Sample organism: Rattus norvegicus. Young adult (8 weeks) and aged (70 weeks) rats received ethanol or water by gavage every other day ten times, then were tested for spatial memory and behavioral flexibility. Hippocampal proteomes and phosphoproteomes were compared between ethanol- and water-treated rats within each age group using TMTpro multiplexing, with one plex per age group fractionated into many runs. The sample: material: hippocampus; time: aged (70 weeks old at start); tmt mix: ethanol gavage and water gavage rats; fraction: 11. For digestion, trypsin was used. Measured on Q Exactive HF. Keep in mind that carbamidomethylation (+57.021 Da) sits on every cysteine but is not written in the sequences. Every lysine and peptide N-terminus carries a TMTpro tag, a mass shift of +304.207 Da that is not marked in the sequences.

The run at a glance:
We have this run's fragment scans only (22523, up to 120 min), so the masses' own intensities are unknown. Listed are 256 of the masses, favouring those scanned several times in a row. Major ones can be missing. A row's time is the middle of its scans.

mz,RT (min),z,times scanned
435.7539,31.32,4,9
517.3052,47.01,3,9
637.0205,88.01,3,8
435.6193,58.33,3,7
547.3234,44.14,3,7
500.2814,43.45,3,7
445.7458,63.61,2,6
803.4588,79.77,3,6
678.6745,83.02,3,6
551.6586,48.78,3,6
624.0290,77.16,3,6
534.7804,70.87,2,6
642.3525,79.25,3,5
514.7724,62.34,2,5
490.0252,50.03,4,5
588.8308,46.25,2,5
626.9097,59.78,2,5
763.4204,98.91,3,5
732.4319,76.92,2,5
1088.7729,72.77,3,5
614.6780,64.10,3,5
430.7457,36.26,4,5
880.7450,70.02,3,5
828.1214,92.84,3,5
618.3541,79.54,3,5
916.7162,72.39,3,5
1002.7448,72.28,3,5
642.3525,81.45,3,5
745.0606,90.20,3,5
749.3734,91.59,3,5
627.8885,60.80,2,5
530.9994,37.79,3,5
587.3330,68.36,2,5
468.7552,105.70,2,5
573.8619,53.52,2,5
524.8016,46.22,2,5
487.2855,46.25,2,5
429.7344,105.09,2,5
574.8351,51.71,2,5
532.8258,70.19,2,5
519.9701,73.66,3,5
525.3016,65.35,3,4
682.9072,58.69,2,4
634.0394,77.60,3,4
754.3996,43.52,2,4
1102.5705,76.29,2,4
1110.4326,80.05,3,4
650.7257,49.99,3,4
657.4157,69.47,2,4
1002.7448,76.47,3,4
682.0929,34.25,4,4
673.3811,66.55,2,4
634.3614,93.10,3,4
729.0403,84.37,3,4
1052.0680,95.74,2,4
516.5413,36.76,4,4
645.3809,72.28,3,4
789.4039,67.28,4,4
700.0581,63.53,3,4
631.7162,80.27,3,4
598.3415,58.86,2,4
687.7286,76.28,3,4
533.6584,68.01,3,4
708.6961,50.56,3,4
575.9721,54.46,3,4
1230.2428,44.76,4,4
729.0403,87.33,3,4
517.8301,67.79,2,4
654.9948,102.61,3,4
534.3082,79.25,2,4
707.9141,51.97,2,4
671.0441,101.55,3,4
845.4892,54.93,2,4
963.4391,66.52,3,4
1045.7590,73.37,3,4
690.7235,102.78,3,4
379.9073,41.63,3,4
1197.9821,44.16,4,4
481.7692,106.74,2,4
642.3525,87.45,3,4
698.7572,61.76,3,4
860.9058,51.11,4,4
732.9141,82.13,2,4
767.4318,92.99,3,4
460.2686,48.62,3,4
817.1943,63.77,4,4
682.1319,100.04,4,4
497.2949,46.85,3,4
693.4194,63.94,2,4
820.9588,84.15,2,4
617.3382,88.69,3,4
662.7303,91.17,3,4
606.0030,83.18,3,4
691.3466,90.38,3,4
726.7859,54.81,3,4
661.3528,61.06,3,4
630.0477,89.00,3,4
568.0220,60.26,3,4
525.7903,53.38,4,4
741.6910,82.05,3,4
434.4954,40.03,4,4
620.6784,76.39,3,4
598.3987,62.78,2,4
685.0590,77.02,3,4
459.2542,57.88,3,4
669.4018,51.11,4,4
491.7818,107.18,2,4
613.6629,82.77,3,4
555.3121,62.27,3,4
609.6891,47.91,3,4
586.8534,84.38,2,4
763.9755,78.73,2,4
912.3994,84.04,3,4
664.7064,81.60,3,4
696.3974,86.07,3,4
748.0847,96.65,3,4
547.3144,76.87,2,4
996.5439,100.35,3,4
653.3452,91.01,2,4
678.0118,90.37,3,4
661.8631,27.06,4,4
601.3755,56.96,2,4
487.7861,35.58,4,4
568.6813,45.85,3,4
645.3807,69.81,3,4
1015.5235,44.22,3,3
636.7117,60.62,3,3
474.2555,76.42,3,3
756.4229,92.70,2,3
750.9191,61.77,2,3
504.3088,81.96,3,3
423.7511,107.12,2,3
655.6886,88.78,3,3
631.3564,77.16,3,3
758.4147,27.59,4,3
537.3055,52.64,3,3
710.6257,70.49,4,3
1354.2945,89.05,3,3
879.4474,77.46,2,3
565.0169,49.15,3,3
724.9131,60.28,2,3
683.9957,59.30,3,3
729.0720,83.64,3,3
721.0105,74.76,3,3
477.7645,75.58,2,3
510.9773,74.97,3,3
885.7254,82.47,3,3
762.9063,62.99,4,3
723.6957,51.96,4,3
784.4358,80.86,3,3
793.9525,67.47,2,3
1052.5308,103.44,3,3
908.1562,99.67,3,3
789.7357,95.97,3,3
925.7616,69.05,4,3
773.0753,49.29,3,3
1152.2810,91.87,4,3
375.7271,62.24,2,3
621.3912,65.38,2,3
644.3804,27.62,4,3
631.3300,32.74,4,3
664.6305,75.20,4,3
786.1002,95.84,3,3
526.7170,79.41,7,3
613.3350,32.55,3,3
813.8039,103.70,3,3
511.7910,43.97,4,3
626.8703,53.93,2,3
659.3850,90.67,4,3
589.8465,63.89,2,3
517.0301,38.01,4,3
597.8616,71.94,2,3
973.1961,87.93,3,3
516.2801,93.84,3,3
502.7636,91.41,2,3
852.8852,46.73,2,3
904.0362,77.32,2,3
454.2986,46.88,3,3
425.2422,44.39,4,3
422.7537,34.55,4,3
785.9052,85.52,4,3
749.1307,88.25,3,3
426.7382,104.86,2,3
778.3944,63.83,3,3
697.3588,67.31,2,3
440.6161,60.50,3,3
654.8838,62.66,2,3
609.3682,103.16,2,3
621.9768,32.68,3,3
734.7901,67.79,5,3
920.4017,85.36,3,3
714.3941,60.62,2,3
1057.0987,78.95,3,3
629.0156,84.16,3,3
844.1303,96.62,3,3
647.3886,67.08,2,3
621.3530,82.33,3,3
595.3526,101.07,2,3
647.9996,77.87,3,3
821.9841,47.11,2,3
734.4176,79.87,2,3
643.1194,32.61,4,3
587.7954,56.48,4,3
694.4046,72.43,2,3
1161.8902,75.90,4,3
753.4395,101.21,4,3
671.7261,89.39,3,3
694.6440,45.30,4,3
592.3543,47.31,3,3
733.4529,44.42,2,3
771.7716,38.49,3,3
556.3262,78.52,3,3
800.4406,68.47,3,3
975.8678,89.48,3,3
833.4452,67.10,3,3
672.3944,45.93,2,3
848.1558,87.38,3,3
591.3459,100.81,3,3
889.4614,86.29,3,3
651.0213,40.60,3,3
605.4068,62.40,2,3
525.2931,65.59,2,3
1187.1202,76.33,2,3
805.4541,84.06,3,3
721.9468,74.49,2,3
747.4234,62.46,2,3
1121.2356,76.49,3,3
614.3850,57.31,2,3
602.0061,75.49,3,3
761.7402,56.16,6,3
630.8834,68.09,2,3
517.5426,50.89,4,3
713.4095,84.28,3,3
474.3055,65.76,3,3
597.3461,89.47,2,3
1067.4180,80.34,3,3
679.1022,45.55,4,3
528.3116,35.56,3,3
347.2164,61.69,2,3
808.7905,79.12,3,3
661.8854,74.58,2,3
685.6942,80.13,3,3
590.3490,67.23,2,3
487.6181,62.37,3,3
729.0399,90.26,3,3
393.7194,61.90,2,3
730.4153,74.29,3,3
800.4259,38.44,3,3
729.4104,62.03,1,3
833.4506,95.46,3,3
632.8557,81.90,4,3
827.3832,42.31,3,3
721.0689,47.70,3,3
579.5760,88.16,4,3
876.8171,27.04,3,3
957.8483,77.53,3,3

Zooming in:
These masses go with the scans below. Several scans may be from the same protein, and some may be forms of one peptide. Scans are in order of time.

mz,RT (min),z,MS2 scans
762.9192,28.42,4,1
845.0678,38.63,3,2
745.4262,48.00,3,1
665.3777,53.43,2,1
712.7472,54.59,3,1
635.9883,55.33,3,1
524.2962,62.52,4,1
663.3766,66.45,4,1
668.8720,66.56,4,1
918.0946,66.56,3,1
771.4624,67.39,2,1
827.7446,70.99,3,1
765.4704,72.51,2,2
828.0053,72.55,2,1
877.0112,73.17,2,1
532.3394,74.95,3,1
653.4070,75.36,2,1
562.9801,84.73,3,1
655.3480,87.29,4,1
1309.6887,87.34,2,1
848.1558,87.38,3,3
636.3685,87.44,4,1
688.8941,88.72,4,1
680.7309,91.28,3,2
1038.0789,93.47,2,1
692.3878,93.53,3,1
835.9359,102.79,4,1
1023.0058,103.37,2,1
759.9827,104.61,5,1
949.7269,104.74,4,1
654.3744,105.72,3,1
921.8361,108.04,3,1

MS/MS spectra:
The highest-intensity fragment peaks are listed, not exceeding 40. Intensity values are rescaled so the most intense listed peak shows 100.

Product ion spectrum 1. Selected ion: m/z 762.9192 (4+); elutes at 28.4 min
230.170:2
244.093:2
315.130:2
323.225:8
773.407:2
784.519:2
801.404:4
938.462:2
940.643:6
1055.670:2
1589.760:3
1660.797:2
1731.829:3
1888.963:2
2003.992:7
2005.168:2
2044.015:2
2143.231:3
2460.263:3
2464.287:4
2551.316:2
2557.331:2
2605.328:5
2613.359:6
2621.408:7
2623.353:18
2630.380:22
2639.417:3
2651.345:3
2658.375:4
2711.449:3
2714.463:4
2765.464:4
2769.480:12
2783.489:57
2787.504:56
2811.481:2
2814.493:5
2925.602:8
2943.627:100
Assignments: -
Proposed peptide: no reliable match

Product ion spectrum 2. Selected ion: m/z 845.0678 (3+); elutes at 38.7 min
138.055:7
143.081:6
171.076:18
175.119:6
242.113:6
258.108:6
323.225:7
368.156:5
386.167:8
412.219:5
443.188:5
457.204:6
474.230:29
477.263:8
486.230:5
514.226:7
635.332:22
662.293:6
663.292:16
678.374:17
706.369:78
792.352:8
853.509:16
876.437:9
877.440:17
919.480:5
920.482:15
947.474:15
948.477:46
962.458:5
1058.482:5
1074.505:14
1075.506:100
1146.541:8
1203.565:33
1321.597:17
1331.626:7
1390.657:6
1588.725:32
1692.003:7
Assignments: b5 at 706.369, y4 at 474.230, b4 at 635.332, a5 at 678.374, b8 at 947.474, b7 at 876.437, b2 at 477.263, internal P[Oxidation]GSQ at 386.167, internal P[Oxidation]GSQGA at 514.226, internal P[Oxidation]GS at 258.108, y1 at 175.119, y4-NH3 at 457.204, internal GAP[Oxidation] at 242.113, y6 at 662.293, internal P[Oxidation]GSQG at 443.188, a8 at 919.480, internal P[Oxidation]GLQ at 412.219
Proposed peptide: GDTGAP[Oxidation]GAP[Oxidation]GSQGAP[Oxidation]GLQGMP[Oxidation]GER 35%; else other 65%
From: Collagen alpha-1(I) chain (Col1a1, P02454), if the peptide is right

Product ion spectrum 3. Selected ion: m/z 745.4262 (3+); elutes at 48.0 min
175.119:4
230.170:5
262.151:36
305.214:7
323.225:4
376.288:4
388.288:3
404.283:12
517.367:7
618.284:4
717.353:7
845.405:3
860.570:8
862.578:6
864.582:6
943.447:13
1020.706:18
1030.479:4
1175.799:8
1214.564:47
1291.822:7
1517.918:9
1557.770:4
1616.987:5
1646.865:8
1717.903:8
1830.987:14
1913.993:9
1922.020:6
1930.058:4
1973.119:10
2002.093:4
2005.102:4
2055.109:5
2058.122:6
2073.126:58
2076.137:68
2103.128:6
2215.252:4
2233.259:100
Assignments: y12 at 1214.564, y2 at 262.151, b4 at 1020.706, y15 at 1830.987, y9 at 943.447, b1 at 404.283, b14 at 1973.119, b9 at 1517.918, y13 at 1646.865, y14 at 1717.903, intact tag at 305.214, b7 at 1291.822, y7 at 717.353, b2 at 517.367, b10 at 1616.987, y6 at 618.284, y1 at 175.119, a1 at 376.288, y10 at 1030.479
Proposed peptide: VLAKPSSPEVSGPDSR 99%
From: Tyrosine-protein phosphatase non-receptor type substrate 1 (Sirpa, P97710)

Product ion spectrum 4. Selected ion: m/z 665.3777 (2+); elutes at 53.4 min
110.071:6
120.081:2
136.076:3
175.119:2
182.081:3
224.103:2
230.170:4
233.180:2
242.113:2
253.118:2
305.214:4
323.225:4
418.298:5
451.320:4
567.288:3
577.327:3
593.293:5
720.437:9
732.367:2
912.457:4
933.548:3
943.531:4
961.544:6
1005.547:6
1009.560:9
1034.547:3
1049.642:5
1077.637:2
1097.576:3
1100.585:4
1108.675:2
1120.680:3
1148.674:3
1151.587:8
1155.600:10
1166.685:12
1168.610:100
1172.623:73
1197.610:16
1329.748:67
Assignments: p at 1329.748, b3-NH3 at 720.437, b6-NH3 at 961.544, y6 at 593.293, a7 at 1049.642, b1 at 418.298, intact tag at 305.214, y8 at 912.457, a8 at 1120.680, immonium Y at 136.076, b8 at 1148.674, y1 at 182.081, y7-NH3 at 732.367, y2 at 253.118, b7 at 1077.637
Proposed peptide: LYRPGSVAY 65%; else other 35%
From: ATP-citrate synthase (Acly, P16638), if the peptide is right

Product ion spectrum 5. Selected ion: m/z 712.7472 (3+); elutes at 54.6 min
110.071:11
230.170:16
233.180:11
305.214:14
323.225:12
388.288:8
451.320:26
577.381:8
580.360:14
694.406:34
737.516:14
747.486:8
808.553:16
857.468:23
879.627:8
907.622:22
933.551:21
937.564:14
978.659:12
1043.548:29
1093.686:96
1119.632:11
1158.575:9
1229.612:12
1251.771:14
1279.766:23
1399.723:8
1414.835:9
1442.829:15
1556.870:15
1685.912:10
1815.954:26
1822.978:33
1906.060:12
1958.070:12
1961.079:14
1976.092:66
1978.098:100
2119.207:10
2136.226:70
Assignments: b5 at 1093.686, p at 2136.226, y3 at 694.406, y5 at 1043.548, y1 at 451.320, b6 at 1279.766, y4 at 857.468, b3 at 907.622, b2 at 808.553, b8 at 1556.870, b7 at 1442.829, b1 at 737.516, y2 at 580.360, a6 at 1251.771, intact tag at 305.214, y7 at 1229.612, b4 at 978.659, b9 at 1685.912, y6 at 1158.575, a7 at 1414.835, y9 at 1399.723, a3 at 879.627
Proposed peptide: KAVADWYNEK 99%
From: Ro60, Y RNA binding protein (Ro60, A0ABK0LK12)

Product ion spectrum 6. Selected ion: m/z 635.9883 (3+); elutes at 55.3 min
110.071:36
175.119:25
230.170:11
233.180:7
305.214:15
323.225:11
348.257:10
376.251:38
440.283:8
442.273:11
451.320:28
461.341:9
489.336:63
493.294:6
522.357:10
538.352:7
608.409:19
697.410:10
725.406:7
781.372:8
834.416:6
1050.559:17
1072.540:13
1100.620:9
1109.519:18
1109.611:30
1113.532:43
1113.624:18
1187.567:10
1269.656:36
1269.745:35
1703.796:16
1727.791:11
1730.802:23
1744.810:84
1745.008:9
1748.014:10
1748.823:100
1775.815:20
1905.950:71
Assignments: p at 1905.950, y1 at 175.119, y8 at 1050.559, intact tag at 305.214, y9 at 1187.567, b2 at 493.294
Proposed peptide: STPEDQILYQTER + a sodium ion in place of a proton (+21.982 Da) (site open) 40%; else other 60%
From: Malectin (Mlec, Q5FVQ4), if the peptide is right

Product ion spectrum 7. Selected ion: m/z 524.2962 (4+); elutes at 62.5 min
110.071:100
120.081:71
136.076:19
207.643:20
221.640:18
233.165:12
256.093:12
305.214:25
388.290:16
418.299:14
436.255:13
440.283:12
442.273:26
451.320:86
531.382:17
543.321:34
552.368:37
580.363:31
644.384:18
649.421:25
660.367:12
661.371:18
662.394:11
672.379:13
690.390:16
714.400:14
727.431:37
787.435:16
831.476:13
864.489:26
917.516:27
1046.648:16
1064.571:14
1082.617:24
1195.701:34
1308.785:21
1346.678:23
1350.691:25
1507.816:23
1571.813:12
Assignments: immonium H at 110.071, y1 at 451.320, immonium F at 120.081, y3 at 727.431, b2 at 543.321, y2 at 580.363, b5 at 917.516, b1 at 442.273, y4 at 864.489, intact tag at 305.214, b1++ at 221.640, b3 at 690.390, y6 at 1064.571, b3-H2O at 672.379, a3 at 662.394
Proposed peptide: HTFLNIAEHFEK 99%
From: Exocyst complex component 2 (Exoc2, O54921)

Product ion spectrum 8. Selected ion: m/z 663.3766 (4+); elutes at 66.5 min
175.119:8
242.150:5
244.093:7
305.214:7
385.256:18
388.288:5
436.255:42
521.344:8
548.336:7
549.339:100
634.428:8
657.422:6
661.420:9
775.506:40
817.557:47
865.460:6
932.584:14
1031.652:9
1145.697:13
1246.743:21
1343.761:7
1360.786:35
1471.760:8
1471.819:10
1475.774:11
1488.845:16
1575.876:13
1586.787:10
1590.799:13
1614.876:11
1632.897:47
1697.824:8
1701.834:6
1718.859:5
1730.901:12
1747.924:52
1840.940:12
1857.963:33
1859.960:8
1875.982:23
Assignments: b2 at 549.339, y13 at 1747.924, y12 at 1632.897, y4 at 817.557, b1 at 436.255, b4 at 775.506, y9 at 1360.786, y14-H2O at 1857.963, y14 at 1875.982, y8 at 1246.743, y3 at 385.256, y10 at 1488.845, y5 at 932.584, y7 at 1145.697, y11 at 1575.876, y13-NH3 at 1730.901, y12-H2O at 1614.876, y10-NH3 at 1471.819, y6 at 1031.652, a3 at 634.428, a2 at 521.344, y1 at 175.119, internal QD at 244.093, intact tag at 305.214, y9-NH3 at 1343.761, internal DK at 548.336, y13-H2O++ at 865.460, internal IQ at 242.150
Proposed peptide: MILIQDGSQNTNVDKPLR 99%
From: Far upstream element-binding protein 2 (Khsrp, Q99PF5)

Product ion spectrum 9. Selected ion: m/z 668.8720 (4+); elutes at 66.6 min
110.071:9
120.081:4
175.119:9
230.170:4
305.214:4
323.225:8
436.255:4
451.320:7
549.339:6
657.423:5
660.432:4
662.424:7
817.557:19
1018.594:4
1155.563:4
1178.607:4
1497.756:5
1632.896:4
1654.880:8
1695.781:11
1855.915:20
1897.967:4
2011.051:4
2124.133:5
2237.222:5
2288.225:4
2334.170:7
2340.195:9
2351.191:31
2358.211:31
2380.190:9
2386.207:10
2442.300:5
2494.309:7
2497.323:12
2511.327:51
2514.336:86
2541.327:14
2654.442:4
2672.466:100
Assignments: p at 2672.466, b14 at 1855.915, y4 at 817.557, y1 at 175.119, b3 at 662.424, b2 at 549.339, y16 at 2124.133, y17 at 2237.222, y12 at 1632.896, intact tag at 305.214, y14 at 1897.967, b15 at 2288.225, y15 at 2011.051, b1 at 436.255
Proposed peptide: MILIQDGSQNTNVDKPLR and a sodium ion in place of a proton (+21.982 Da), position not fixed by the fragments 40%; else other 60%
From: Far upstream element-binding protein 2 (Khsrp, Q99PF5), if the peptide is right

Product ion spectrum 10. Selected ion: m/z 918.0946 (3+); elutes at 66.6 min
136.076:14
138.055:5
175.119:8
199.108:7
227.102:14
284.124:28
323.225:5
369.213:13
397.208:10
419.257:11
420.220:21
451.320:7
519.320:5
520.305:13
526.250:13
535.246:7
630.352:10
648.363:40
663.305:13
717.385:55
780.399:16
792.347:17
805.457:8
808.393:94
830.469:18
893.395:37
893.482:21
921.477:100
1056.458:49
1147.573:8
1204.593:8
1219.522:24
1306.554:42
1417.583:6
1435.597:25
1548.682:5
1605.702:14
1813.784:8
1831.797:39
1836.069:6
Assignments: b5 at 921.477, b4 at 808.393, y9 at 1056.458, y11 at 1306.554, b3 at 648.363, y16 at 1831.797, y8 at 893.395, internal PEG at 284.124, y12 at 1435.597, y10 at 1219.522, a5 at 893.482, y4 at 420.220, y7 at 792.347, a4 at 780.399, immonium Y at 136.076, y14 at 1605.702, internal PE at 227.102, y6 at 663.305, b2 at 520.305, internal PEGLE at 526.250, b1 at 419.257, b3-H2O at 630.352, internal IPEG at 397.208, y1 at 175.119, b8 at 1204.593, y16-H2O at 1813.784, b7 at 1147.573, internal PE-CO at 199.108, y5 at 535.246, y12-H2O at 1417.583, y13 at 1548.682
Proposed peptide: NTQCIPEGLESYYTEQDSSAR 99%
From: Neuronal vesicle trafficking-associated protein 1 (Nsg1, P02683)

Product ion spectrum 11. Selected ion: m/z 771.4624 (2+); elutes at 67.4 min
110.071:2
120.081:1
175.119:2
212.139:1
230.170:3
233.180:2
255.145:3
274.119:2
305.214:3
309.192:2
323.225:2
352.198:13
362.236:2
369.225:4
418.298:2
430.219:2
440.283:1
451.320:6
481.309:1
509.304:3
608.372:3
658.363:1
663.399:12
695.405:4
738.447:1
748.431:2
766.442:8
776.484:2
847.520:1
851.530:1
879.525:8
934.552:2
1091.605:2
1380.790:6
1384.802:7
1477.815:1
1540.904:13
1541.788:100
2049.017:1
Assignments: y3 at 663.399, b6 at 879.525, b5 at 766.442, y1 at 451.320, b4 at 695.405, b2 at 509.304, intact tag at 305.214, b3 at 608.372, y4 at 776.484, y6 at 934.552, b8 at 1091.605, b1 at 362.236, b5-H2O at 748.431, immonium F at 120.081, a6 at 851.530, a5 at 738.447, a2 at 481.309, y5 at 847.520
Proposed peptide: GFVSALPDK 99%
From: Multidrug resistance-associated protein 1 (Abcc1, Q8CG09)

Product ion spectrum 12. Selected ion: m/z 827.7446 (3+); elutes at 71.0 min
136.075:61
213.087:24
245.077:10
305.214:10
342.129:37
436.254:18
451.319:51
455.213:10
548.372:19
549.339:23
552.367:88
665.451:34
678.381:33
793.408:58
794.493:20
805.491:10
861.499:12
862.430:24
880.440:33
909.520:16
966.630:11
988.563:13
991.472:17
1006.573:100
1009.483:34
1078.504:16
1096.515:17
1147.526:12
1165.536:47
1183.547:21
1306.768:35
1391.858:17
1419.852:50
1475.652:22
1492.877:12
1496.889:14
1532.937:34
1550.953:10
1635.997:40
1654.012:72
Assignments: y6 at 1006.573, y2 at 552.367, immonium Y at 136.075, b4 at 793.408, y1 at 451.319, b8-H2O at 1165.536, internal EPD at 342.129, y3 at 665.451, b6 at 1009.483, b3 at 678.381, b5 at 880.440, internal PD at 213.087, b5-H2O at 862.430, b2 at 549.339, b10 at 1475.652, b8 at 1183.547, y4 at 794.493, b1 at 436.254, b7 at 1096.515, b6-H2O at 991.472, y5 at 909.520, b7-H2O at 1078.504, y6-H2O at 988.563, internal ED at 245.077, internal PDEL at 455.213, intact tag at 305.214
Proposed peptide: MLEDSESSYEPDELTK 99%
From: Neogenin (Neo1, P97603)

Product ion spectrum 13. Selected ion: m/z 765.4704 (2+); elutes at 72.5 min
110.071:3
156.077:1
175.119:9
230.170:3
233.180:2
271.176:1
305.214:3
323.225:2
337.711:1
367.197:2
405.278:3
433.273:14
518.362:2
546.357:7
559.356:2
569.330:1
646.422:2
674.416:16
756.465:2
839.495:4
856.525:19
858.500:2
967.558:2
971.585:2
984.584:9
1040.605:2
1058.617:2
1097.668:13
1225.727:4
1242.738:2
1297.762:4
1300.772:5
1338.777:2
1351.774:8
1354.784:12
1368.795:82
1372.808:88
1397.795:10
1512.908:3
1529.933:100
Assignments: p at 1529.933, y8 at 856.525, b3 at 674.416, b1 at 433.273, y10 at 1097.668, y9 at 984.584, y1 at 175.119, b2 at 546.357, y8-NH3 at 839.495, a1 at 405.278, intact tag at 305.214, b7-H2O at 1040.605, b7 at 1058.617, b5 at 858.500, y9-NH3 at 967.558, p-H2O++ at 756.465, b9 at 1242.738, y5 at 559.356, a3 at 646.422, b6 at 971.585, a2 at 518.362, y2-NH3 at 271.176, internal PSISLA at 569.330
Proposed peptide: QIQPSISLALR 99%
From: Palmitoyl thioesterase CPT1C (Cpt1c, F1LN46)

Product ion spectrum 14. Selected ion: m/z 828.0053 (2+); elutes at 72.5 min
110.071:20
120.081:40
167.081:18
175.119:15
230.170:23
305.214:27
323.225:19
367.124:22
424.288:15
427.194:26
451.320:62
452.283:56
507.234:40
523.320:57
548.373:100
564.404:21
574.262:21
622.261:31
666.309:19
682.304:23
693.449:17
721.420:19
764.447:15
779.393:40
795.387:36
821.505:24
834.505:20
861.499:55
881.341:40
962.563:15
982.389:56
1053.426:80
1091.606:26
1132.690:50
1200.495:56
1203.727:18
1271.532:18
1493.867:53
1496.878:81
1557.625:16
Assignments: y1 at 451.320, b2 at 523.320, b1 at 452.283, y7 at 1132.690, immonium F at 120.081, intact tag at 305.214, b7 at 1091.606, y4 at 821.505, y2 at 564.404, b5 at 834.505, b4 at 721.420, y8 at 1203.727, y3 at 693.449, a1 at 424.288, b6 at 962.563
Proposed peptide: FAPTIQEIK 99%
From: Neuronal growth regulator 1 (Negr1, Q9Z0J8)

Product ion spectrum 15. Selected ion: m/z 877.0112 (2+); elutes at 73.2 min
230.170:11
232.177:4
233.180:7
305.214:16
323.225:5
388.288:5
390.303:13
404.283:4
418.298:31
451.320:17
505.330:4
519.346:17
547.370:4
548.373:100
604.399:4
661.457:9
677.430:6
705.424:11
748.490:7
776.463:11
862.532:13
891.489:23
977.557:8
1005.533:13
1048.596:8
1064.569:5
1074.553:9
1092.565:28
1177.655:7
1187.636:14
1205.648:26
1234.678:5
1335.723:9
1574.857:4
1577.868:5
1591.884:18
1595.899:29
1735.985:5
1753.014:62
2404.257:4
Assignments: y2 at 548.373, p at 1753.014, b1 at 418.298, b7 at 1092.565, b8 at 1205.648, b5 at 891.489, y1 at 451.320, b2 at 519.346, intact tag at 305.214, b8-H2O at 1187.636, a1 at 390.303, b6 at 1005.533, y5 at 862.532, b3 at 705.424, b4 at 776.463, b7-H2O at 1074.553, y3 at 661.457, y9 at 1335.723, y7 at 1048.596, y6 at 977.557, a8 at 1177.655, y4 at 748.490, a3 at 677.430, a7 at 1064.569, y8 at 1234.678
Proposed peptide: ITWADNSLPK 99%
From: Neogenin (Neo1, P97603)

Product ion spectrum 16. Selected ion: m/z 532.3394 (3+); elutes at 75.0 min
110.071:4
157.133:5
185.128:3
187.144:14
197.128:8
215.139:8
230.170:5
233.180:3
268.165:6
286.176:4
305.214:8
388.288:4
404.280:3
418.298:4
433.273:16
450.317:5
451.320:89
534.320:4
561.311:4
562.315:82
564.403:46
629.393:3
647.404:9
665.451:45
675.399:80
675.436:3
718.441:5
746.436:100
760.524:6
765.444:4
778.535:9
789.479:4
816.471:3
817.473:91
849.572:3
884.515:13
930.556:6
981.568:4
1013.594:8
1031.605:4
Assignments: b4 at 746.436, b5 at 817.473, y1 at 451.320, b2 at 562.315, b3 at 675.399, y2 at 564.403, y3 at 665.451, b1 at 433.273, internal LT-CO at 187.144, y4 at 778.535, a3 at 647.404, b7-H2O at 1013.594, intact tag at 305.214, internal LT at 215.139, internal LT-H2O at 197.128, internal ALT-H2O at 268.165, b6 at 930.556, y4-H2O at 760.524, internal LA-CO at 157.133, a4 at 718.441, a5 at 789.479, a2 at 534.320, b7 at 1031.605, internal ALT at 286.176, y5 at 849.572, internal LA at 185.128
Proposed peptide: QELAALTLK 99%
From: Similar to SUN2 (Predicted), isoform CRA_a (Sun2, A6HST7)

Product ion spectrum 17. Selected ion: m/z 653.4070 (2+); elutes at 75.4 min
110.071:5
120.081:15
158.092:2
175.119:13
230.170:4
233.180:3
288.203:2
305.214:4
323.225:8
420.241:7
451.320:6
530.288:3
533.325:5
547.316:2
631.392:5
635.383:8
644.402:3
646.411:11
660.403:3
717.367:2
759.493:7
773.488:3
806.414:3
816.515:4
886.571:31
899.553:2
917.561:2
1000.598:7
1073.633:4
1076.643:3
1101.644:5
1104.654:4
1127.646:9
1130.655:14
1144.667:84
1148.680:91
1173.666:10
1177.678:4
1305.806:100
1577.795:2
Assignments: p at 1305.806, y8 at 886.571, y1 at 175.119, b3 at 646.411, b7-H2O at 1000.598, b1 at 420.241, b4 at 759.493, b2 at 533.325, b5 at 816.515, intact tag at 305.214, y7 at 773.488, y6 at 660.403, y5-NH3 at 530.288, p-H2O++ at 644.402, y1-NH3 at 158.092, y5 at 547.316, b6-H2O at 899.553, b6 at 917.561, y2 at 288.203
Proposed peptide: DLLLGTTLR 99%
From: Ubiquitin carboxyl-terminal hydrolase 8 (Usp8, D3ZN39)

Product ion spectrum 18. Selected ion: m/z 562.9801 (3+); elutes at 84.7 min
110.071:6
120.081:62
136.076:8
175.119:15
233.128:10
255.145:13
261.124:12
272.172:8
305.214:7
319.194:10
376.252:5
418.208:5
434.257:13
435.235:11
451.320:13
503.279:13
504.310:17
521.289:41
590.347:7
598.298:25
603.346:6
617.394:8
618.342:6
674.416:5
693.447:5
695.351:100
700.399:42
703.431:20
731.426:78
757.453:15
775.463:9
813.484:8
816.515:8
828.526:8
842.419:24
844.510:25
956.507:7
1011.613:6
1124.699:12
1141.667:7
Assignments: y5 at 695.351, b4 at 731.426, immonium F at 120.081, b2 at 521.289, b5 at 844.510, y4 at 598.298, y6 at 842.419, a4 at 703.431, y1 at 175.119, b2-H2O at 503.279, b1 at 434.257, y2-NH3 at 255.145, internal PY at 261.124, y3 at 435.235, internal PY-CO at 233.128, immonium Y at 136.076, y2 at 272.172, a5 at 816.515, a3 at 590.347, intact tag at 305.214, b3 at 618.342, y3-NH3 at 418.208
Proposed peptide: ESPLLFPYYPR as its M+1 isotope 99%
From: Anaphase-promoting complex subunit 4 (Anapc4, A0ABK0LM14)

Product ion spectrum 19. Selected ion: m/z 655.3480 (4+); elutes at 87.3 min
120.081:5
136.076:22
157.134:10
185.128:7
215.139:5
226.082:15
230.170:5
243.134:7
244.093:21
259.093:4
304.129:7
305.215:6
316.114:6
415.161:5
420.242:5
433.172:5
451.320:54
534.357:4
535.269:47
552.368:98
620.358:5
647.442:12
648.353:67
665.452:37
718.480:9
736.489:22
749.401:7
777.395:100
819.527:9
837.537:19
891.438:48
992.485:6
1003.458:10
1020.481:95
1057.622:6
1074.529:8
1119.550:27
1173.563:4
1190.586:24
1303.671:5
Assignments: b4 at 777.395, y2 at 552.368, b6 at 1020.481, b3 at 648.353, y1 at 451.320, b5 at 891.438, b2 at 535.269, y3 at 665.452, b7 at 1119.550, b8 at 1190.586, immonium Y at 136.076, y4 at 736.489, internal EN at 244.093, y5 at 837.537, internal EN-H2O at 226.082, y3-H2O at 647.442, b6-NH3 at 1003.458, internal AL-CO at 157.134, y5-H2O at 819.527, y4-H2O at 718.480, a4 at 749.401, internal LE at 243.134, internal AL at 185.128, a6 at 992.485, intact tag at 305.215, internal EEG at 316.114, y7 at 1057.622, b9 at 1303.671, b1 at 420.242, internal LT at 215.139, a3 at 620.358, internal EE at 259.093, y2-H2O at 534.357, b8-NH3 at 1173.563
Proposed peptide: DDLENEVALEEGYTALTK 99%
From: Proenkephalin-B (Pdyn, P06300)

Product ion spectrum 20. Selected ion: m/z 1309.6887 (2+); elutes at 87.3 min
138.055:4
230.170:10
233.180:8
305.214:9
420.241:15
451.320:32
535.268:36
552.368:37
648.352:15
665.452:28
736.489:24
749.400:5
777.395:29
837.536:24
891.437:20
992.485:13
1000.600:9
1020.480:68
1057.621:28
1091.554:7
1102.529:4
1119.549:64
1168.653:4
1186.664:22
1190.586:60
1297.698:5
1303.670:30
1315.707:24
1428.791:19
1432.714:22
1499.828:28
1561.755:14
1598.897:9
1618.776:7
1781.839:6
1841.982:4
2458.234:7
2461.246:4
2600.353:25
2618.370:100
Same neutral mass as scan 19, in a different charge state and at about the same time. Recurring here: scan 19's b8, b9, y1, y2, y3, y4, y5 and y7.
Assignments: p at 2618.370, b6 at 1020.480, b7 at 1119.549, b8 at 1190.586, y2 at 552.368, b2 at 535.268, y1 at 451.320, b9 at 1303.670, b4 at 777.395, y3 at 665.452, y11 at 1499.828, y7 at 1057.621, y5 at 837.536, y4 at 736.489, y9 at 1315.707, b10 at 1432.714, y8 at 1186.664, b5 at 891.437, y10 at 1428.791, b3 at 648.352, b1 at 420.241, b11 at 1561.755, a6 at 992.485, y12 at 1598.897, intact tag at 305.214, y6 at 1000.600, y17-NH3++ at 1091.554, b12 at 1618.776, b13 at 1781.839, y9-H2O at 1297.698, a4 at 749.400, y14 at 1841.982, b7-NH3 at 1102.529, y8-H2O at 1168.653
Proposed peptide: DDLENEVALEEGYTALTK 99%
From: Proenkephalin-B (Pdyn, P06300)

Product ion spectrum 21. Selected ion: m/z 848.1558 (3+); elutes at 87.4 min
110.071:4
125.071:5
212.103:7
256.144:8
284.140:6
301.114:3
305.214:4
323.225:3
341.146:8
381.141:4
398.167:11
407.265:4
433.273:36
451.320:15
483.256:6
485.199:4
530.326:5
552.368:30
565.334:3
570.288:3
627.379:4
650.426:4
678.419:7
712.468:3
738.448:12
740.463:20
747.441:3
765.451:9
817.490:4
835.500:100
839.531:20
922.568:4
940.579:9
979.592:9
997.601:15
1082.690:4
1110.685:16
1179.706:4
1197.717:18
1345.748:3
Assignments: y4 at 835.500, b1 at 433.273, y2 at 552.368, b5 at 839.531, b4 at 740.463, b9 at 1197.717, b8 at 1110.685, b7 at 997.601, y1 at 451.320, y3 at 738.448, internal PNEG at 398.167, b6 at 940.579, b7-H2O at 979.592, internal PW-CO at 256.144, internal PNE at 341.146, internal PN at 212.103, internal PW at 284.140, b2 at 530.326, b9-H2O at 1179.706, y4-H2O at 817.490, b6-H2O at 922.568, internal PPLV at 407.265, intact tag at 305.214, b3 at 627.379, a8 at 1082.690, internal PPLVTG at 565.334, a4 at 712.468, y9 at 1345.748, internal NEG at 301.114
Proposed peptide: QPPLVTGISPNEGIPWTK 99%
From: Exocyst complex component 2 (Exoc2, O54921)

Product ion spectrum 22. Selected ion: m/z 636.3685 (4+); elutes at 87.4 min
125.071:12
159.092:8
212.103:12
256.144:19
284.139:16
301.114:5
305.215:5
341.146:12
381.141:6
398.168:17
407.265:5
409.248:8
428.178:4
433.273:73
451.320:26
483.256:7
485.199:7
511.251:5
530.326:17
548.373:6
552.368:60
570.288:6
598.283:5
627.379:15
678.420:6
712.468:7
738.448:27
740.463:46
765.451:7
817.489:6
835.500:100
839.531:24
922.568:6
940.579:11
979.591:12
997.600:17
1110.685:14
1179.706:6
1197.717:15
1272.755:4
Same neutral mass as scan 21, at another charge and at about the same time. Shared peaks include that scan's b6, b7, b8, b9, y1, y2, y3 and y4.
Assignments: y4 at 835.500, b1 at 433.273, y2 at 552.368, b4 at 740.463, y3 at 738.448, y1 at 451.320, b5 at 839.531, internal PW-CO at 256.144, b2 at 530.326, internal PNEG at 398.168, b7 at 997.600, internal PW at 284.139, b9 at 1197.717, b3 at 627.379, b8 at 1110.685, b7-H2O at 979.591, internal PNE at 341.146, internal PN at 212.103, b6 at 940.579, y4-H2O++ at 409.248, immonium W at 159.092, a4 at 712.468, y4-H2O at 817.489, b6-H2O at 922.568, b9-H2O at 1179.706, intact tag at 305.215, internal PPLV at 407.265, internal NEG at 301.114, internal PNEGI at 511.251, internal SPNE at 428.178
Proposed peptide: QPPLVTGISPNEGIPWTK 99%
From: Exocyst complex component 2 (Exoc2, O54921)

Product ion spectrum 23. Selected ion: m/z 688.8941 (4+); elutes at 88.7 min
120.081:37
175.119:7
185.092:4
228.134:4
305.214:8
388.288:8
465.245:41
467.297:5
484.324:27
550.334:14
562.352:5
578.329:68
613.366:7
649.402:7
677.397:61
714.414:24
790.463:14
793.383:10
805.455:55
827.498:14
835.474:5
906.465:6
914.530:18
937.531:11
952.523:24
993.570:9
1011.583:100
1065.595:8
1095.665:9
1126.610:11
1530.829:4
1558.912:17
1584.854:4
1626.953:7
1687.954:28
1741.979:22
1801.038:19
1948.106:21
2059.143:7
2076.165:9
Assignments: y9 at 1011.583, b2 at 578.329, b3 at 677.397, b4 at 805.455, b1 at 465.245, immonium F at 120.081, y12 at 1687.954, y4 at 484.324, y6 at 714.414, b5 at 952.523, b9 at 1741.979, y14 at 1948.106, y13 at 1801.038, y8 at 914.530, y11 at 1558.912, a2 at 550.334, internal LEKD at 790.463, y7 at 827.498, y10 at 1126.610, y15 at 2076.165, y9-H2O at 993.570, intact tag at 305.214, y1 at 175.119, y15-NH3 at 2059.143, a3 at 649.402, y5 at 613.366, b8 at 1626.953, internal EK at 562.352, y4-NH3 at 467.297, y12-H2O++ at 835.474, internal VQ at 228.134, internal PS at 185.092
Proposed peptide: CIVQFLEKDPSLTEPVIR 99%
From: Serine/threonine-protein phosphatase 2A 56 kDa regulatory subunit (Ppp2r5e, A0ABK0LBC2)

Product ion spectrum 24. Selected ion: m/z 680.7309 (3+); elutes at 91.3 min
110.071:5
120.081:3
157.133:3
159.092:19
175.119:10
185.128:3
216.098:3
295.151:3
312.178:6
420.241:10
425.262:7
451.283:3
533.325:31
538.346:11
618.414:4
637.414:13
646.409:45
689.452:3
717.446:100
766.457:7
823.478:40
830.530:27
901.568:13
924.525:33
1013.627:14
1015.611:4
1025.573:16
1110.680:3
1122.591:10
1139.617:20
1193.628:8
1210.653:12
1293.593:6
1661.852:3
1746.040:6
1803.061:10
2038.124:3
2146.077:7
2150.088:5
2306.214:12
Assignments: b4 at 717.446, b3 at 646.409, y7 at 823.478, y8 at 924.525, b2 at 533.325, b5 at 830.530, y10 at 1139.617, y9 at 1025.573, b6 at 901.568, y5 at 637.414, y11 at 1210.653, y4 at 538.346, y1 at 175.119, y10-NH3 at 1122.591, b1 at 420.241, y11-NH3 at 1193.628, y3 at 425.262, y6 at 766.457, y2 at 312.178, immonium H at 110.071, a3 at 618.414, b7 at 1015.611, internal IA-CO at 157.133, internal IA at 185.128, internal NT at 216.098, y2-NH3 at 295.151, a4 at 689.452
Proposed peptide: DLIALANTTGEVLLHR 99%
From: Anaphase-promoting complex subunit 4 (Anapc4, A0ABK0LM14)

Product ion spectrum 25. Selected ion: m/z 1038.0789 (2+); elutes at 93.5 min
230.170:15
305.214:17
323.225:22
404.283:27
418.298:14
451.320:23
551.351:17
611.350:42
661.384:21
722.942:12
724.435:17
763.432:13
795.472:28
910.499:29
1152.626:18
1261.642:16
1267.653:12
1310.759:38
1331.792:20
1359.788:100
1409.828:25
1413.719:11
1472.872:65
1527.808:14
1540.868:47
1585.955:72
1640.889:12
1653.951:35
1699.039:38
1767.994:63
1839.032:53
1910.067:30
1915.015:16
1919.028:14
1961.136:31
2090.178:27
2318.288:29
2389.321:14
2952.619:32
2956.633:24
Assignments: b10 at 1767.994, b11 at 1839.032, b8 at 1540.868, b6 at 1310.759, b9 at 1653.951, b12 at 1910.067, b1 at 404.283, b7 at 1409.828, b2 at 551.351, intact tag at 305.214, b4 at 763.432
Proposed peptide: VFPDKDVMLNAAF 99%
From: Delta(3,5)-Delta(2,4)-dienoyl-CoA isomerase, mitochondrial (Ech1, Q62651)

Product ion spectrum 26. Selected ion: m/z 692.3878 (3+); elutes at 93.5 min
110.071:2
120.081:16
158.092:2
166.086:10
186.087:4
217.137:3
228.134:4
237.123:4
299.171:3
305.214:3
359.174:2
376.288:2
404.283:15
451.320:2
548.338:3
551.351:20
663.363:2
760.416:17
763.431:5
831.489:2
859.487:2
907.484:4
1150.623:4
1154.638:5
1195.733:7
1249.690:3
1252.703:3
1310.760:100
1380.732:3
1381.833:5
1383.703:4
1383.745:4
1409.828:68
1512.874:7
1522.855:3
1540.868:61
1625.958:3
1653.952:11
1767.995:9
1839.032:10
The same neutral mass as scan 25, at another charge and at about the same time. Recurring here: scan 25's b2, b4, b6, b7, b8, b9, b10 and b11.
Assignments: b6 at 1310.760, b7 at 1409.828, b8 at 1540.868, b2 at 551.351, internal PDKD at 760.416, immonium F at 120.081, b1 at 404.283, b9 at 1653.952, y1 at 166.086, b11 at 1839.032, b10 at 1767.995, b5 at 1195.733, a8 at 1512.874, b4 at 763.431, a7 at 1381.833, internal LN at 228.134, internal NA at 186.087, y2 at 237.123, intact tag at 305.214, b8-H2O at 1522.855, internal LNA at 299.171, internal DK at 548.338, a9 at 1625.958, internal PDKDV at 859.487, internal DKD at 663.363, internal MLN at 359.174, internal NA-CO at 158.092, a1 at 376.288
Proposed peptide: VFPDKDVMLNAAF 99%
From: Delta(3,5)-Delta(2,4)-dienoyl-CoA isomerase, mitochondrial (Ech1, Q62651)

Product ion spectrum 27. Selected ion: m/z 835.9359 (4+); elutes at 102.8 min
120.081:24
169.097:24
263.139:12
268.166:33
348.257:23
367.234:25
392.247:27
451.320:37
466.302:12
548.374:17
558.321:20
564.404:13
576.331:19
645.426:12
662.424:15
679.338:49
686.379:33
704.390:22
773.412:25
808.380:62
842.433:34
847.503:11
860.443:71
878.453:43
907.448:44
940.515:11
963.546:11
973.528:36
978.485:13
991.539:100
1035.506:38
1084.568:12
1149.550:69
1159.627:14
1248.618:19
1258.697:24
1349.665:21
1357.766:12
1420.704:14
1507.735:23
Assignments: b7 at 991.539, b6-H2O at 860.443, y12 at 1149.550, y8 at 808.380, y7 at 679.338, y9 at 907.448, b6 at 878.453, y11 at 1035.506, b7-H2O at 973.528, internal PAV at 268.166, b4-H2O at 686.379, b1 at 392.247, internal PAVV at 367.234, b5-H2O at 773.412, immonium F at 120.081, internal PA at 169.097, b10 at 1258.697, y16 at 1507.735, b4 at 704.390, y14 at 1349.665, b3-H2O at 558.321, b3 at 576.331, y13 at 1248.618, b9 at 1159.627, y15 at 1420.704, y10 at 978.485, b11 at 1357.766, internal PAVVV at 466.302, a7 at 963.546
Proposed peptide: SPSQSSLPAVVVETFSATVNGAVEGSTTTGR 99%
From: a variant or close relative of Myc box-dependent-interacting protein 1 (Bin1, O08839)

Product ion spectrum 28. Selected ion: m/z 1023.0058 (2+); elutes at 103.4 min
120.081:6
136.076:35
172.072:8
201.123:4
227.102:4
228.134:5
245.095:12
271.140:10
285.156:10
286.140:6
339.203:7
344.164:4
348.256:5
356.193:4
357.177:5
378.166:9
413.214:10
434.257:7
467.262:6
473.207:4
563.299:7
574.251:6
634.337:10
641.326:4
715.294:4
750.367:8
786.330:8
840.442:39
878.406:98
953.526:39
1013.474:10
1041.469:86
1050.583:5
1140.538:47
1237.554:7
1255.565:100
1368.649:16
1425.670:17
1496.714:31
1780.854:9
Assignments: b8 at 1255.565, b5 at 878.406, b6 at 1041.469, b7 at 1140.538, immonium Y at 136.076, b11 at 1496.714, b10 at 1425.670, b9 at 1368.649, b3 at 634.337, internal NGV at 271.140, internal LNG at 285.156, a6 at 1013.474, b14 at 1780.854, internal YVD at 378.166, internal NG at 172.072, b1 at 434.257, b2 at 563.299, b8-H2O at 1237.554, immonium F at 120.081, internal DIG at 286.140, internal LN at 228.134, internal DIGA at 357.177, internal GALN at 356.193
Proposed peptide: EEADEYVDIGALNGVF 99%
From: ATP-citrate synthase (Acly, P16638)

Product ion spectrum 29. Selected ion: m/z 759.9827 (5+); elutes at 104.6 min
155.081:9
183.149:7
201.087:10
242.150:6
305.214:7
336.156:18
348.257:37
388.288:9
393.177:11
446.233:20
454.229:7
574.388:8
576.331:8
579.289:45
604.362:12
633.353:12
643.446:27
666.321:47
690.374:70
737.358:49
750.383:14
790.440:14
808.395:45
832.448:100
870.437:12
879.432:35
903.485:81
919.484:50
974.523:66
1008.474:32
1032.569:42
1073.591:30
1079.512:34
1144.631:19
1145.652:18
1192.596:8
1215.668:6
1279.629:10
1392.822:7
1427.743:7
Assignments: b7 at 832.448, b8 at 903.485, b5 at 690.374, b9 at 974.523, y7 at 737.358, y6 at 666.321, y8 at 808.395, y5 at 579.289, a1 at 348.257, y9 at 879.432, y11 at 1079.512, y10 at 1008.474, b10 at 1073.591, b11 at 1144.631, b4 at 633.353, y13 at 1279.629, internal EA at 201.087, y12 at 1192.596, b3 at 576.331, intact tag at 305.214, b14-H2O at 1427.743, internal AAV at 242.150, b12 at 1215.668
Proposed peptide: AEAGGAAAAVAATEASLAEASLEEASLAEAAASPSYGR 90%
From: Poly(A) binding protein, cytoplasmic 1-like 2A (Pabpc1l2b, A0A8I5ZSJ2)

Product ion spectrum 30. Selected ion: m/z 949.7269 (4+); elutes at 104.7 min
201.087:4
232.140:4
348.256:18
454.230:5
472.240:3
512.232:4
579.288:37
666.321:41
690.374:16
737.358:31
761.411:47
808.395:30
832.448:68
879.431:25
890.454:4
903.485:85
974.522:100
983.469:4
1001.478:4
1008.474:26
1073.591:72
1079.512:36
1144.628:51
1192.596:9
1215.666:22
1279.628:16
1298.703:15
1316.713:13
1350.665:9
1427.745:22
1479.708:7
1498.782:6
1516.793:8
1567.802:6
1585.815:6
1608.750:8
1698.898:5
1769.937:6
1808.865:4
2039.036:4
Same neutral mass as scan 29, in a different charge state and at about the same time. The peaks in common include that scan's y6, y7, y8, y9, y10, y11, y12 and y13.
Assignments: b9 at 974.522, b8 at 903.485, b10 at 1073.591, b7 at 832.448, b11 at 1144.628, b6 at 761.411, y6 at 666.321, y5 at 579.288, y11 at 1079.512, y7 at 737.358, y8 at 808.395, y10 at 1008.474, y9 at 879.431, b14-H2O at 1427.745, b12 at 1215.666, a1 at 348.256, b5 at 690.374, y13 at 1279.628, b13-H2O at 1298.703, b13 at 1316.713, y12 at 1192.596, y14 at 1350.665, b15 at 1516.793, y16 at 1608.750, y15 at 1479.708, b18-H2O at 1769.937, b16-H2O at 1585.815, b15-H2O at 1498.782, b17-H2O at 1698.898, y2 at 232.140, internal EA at 201.087, y18 at 1808.865
Proposed peptide: AEAGGAAAAVAATEASLAEASLEEASLAEAAASPSYGR 99%
From: Poly(A) binding protein, cytoplasmic 1-like 2A (Pabpc1l2b, A0A8I5ZSJ2)

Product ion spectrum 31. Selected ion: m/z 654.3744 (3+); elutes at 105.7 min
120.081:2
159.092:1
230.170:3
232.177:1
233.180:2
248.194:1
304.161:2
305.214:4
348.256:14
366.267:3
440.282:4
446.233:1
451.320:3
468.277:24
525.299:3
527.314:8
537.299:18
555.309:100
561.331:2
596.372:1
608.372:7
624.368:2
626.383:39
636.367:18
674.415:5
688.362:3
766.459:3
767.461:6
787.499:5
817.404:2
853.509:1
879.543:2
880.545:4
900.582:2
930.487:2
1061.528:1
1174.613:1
Assignments: b3 at 674.415, b4 at 787.499, intact tag at 305.214, y6 at 688.362, b2 at 561.331, b5 at 900.582, y2 at 304.161, y8 at 930.487, y7 at 817.404, y9 at 1061.528, y10 at 1174.613
Proposed peptide: QQLLLMLEGLVDER 90%
From: Myomegalin (Pde4dip, Q9WUJ3)

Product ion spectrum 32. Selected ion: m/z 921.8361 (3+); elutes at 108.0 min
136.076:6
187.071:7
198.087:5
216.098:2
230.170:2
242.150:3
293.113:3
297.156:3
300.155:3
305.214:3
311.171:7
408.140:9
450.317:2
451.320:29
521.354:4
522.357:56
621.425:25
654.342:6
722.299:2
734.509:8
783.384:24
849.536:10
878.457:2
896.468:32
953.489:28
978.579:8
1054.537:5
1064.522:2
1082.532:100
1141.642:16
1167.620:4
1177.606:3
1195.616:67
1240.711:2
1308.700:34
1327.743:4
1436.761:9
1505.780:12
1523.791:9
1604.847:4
Assignments: b7 at 1082.532, b8 at 1195.616, y2 at 522.357, b9 at 1308.700, b5 at 896.468, y1 at 451.320, b6 at 953.489, y3 at 621.425, b4 at 783.384, y7 at 1141.642, b11-H2O at 1505.780, y5 at 849.536, internal YED at 408.140, b10 at 1436.761, b11 at 1523.791, y4 at 734.509, y6 at 978.579, internal GE at 187.071, b3 at 654.342, immonium Y at 136.076, a7 at 1054.537, internal QS-H2O at 198.087, b12-H2O at 1604.847, y9 at 1327.743, a8 at 1167.620, internal ELG at 300.155, internal IQ at 242.150, b8-H2O at 1177.606, internal YE at 293.113, intact tag at 305.214, y8 at 1240.711, internal QS at 216.098, b7-H2O at 1064.522, b5-H2O at 878.457
Proposed peptide: SFDELGEIIQSVYEDLVAK 99%
From: ATP-citrate synthase (Acly, P16638)

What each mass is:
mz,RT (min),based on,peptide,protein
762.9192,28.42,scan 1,no label,-
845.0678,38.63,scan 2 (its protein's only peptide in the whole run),GDTGAP[Oxidation]GAP[Oxidation]GSQGAP[Oxidation]GLQGMP[Oxidation]GER (only a guess),"Col1a1, if the peptide is right (rests on one peptide)"
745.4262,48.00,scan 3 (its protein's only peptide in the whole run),VLAKPSSPEVSGPDSR,Sirpa (rests on one peptide)
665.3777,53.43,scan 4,LYRPGSVAY (uncertain),"Acly, if the peptide is right"
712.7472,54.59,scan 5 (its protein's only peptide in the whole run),KAVADWYNEK,Ro60 (rests on one peptide)
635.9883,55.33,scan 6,"STPEDQILYQTER, carrying a sodium ion in place of a proton (+21.982 Da) at an undetermined site (only a guess)","Mlec, if the peptide is right"
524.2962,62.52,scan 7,HTFLNIAEHFEK,Exoc2
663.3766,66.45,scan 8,MILIQDGSQNTNVDKPLR,Khsrp
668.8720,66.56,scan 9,MILIQDGSQNTNVDKPLR with a sodium ion in place of a proton (+21.982 Da); the site is not settled (only a guess),"Khsrp, if the peptide is right"
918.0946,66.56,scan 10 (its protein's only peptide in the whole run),NTQCIPEGLESYYTEQDSSAR,Nsg1 (rests on one peptide)
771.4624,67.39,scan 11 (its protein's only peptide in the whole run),GFVSALPDK,Abcc1 (rests on one peptide)
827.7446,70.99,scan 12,MLEDSESSYEPDELTK,Neo1
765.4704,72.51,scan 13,QIQPSISLALR,Cpt1c
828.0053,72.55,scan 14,FAPTIQEIK,Negr1
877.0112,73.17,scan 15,ITWADNSLPK,Neo1
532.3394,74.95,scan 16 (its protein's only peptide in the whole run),QELAALTLK,Sun2 (rests on one peptide)
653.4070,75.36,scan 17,DLLLGTTLR,Usp8
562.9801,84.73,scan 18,ESPLLFPYYPR as its M+1 isotope,Anapc4
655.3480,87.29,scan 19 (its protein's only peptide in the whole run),DDLENEVALEEGYTALTK,Pdyn (rests on one peptide)
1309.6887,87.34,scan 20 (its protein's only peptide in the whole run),DDLENEVALEEGYTALTK,Pdyn (rests on one peptide)
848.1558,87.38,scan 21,QPPLVTGISPNEGIPWTK,Exoc2
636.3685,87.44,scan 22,QPPLVTGISPNEGIPWTK,Exoc2
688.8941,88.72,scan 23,CIVQFLEKDPSLTEPVIR,Ppp2r5e
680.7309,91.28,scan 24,DLIALANTTGEVLLHR,Anapc4
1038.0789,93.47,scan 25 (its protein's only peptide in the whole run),VFPDKDVMLNAAF,Ech1 (rests on one peptide)
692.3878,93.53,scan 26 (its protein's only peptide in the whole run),VFPDKDVMLNAAF,Ech1 (rests on one peptide)
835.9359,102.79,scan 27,SPSQSSLPAVVVETFSATVNGAVEGSTTTGR,a variant or close relative of Bin1
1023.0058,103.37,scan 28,EEADEYVDIGALNGVF,Acly
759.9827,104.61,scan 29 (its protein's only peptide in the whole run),AEAGGAAAAVAATEASLAEASLEEASLAEAAASPSYGR,Pabpc1l2b (rests on one peptide)
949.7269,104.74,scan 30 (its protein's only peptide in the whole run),AEAGGAAAAVAATEASLAEASLEEASLAEAAASPSYGR,Pabpc1l2b (rests on one peptide)
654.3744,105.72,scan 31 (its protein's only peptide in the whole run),QQLLLMLEGLVDER,Pde4dip (rests on one peptide)
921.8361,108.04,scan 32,SFDELGEIIQSVYEDLVAK,Acly

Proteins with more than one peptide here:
- Scans 7, 21 and 22: 2 peptides of Exocyst complex component 2 (Exoc2, O54921). These scans cover residues 6-23 and 724-735 of its 924 residues.
- Scans 12 and 15: 2 peptides of Neogenin (Neo1, P97603). These scans cover residues 841-850 and 1344-1359 of its 1377 residues.
- Scans 18 and 24: 2 peptides of Anaphase-promoting complex subunit 4 (Anapc4, A0ABK0LM14). These scans cover residues 33-48 and 523-533 of its 821 residues.
- Scans 28 and 32: 2 peptides of ATP-citrate synthase (Acly, P16638). These scans cover residues 788-806 and 1045-1060 of its 1100 residues. Scan 4 may belong here too.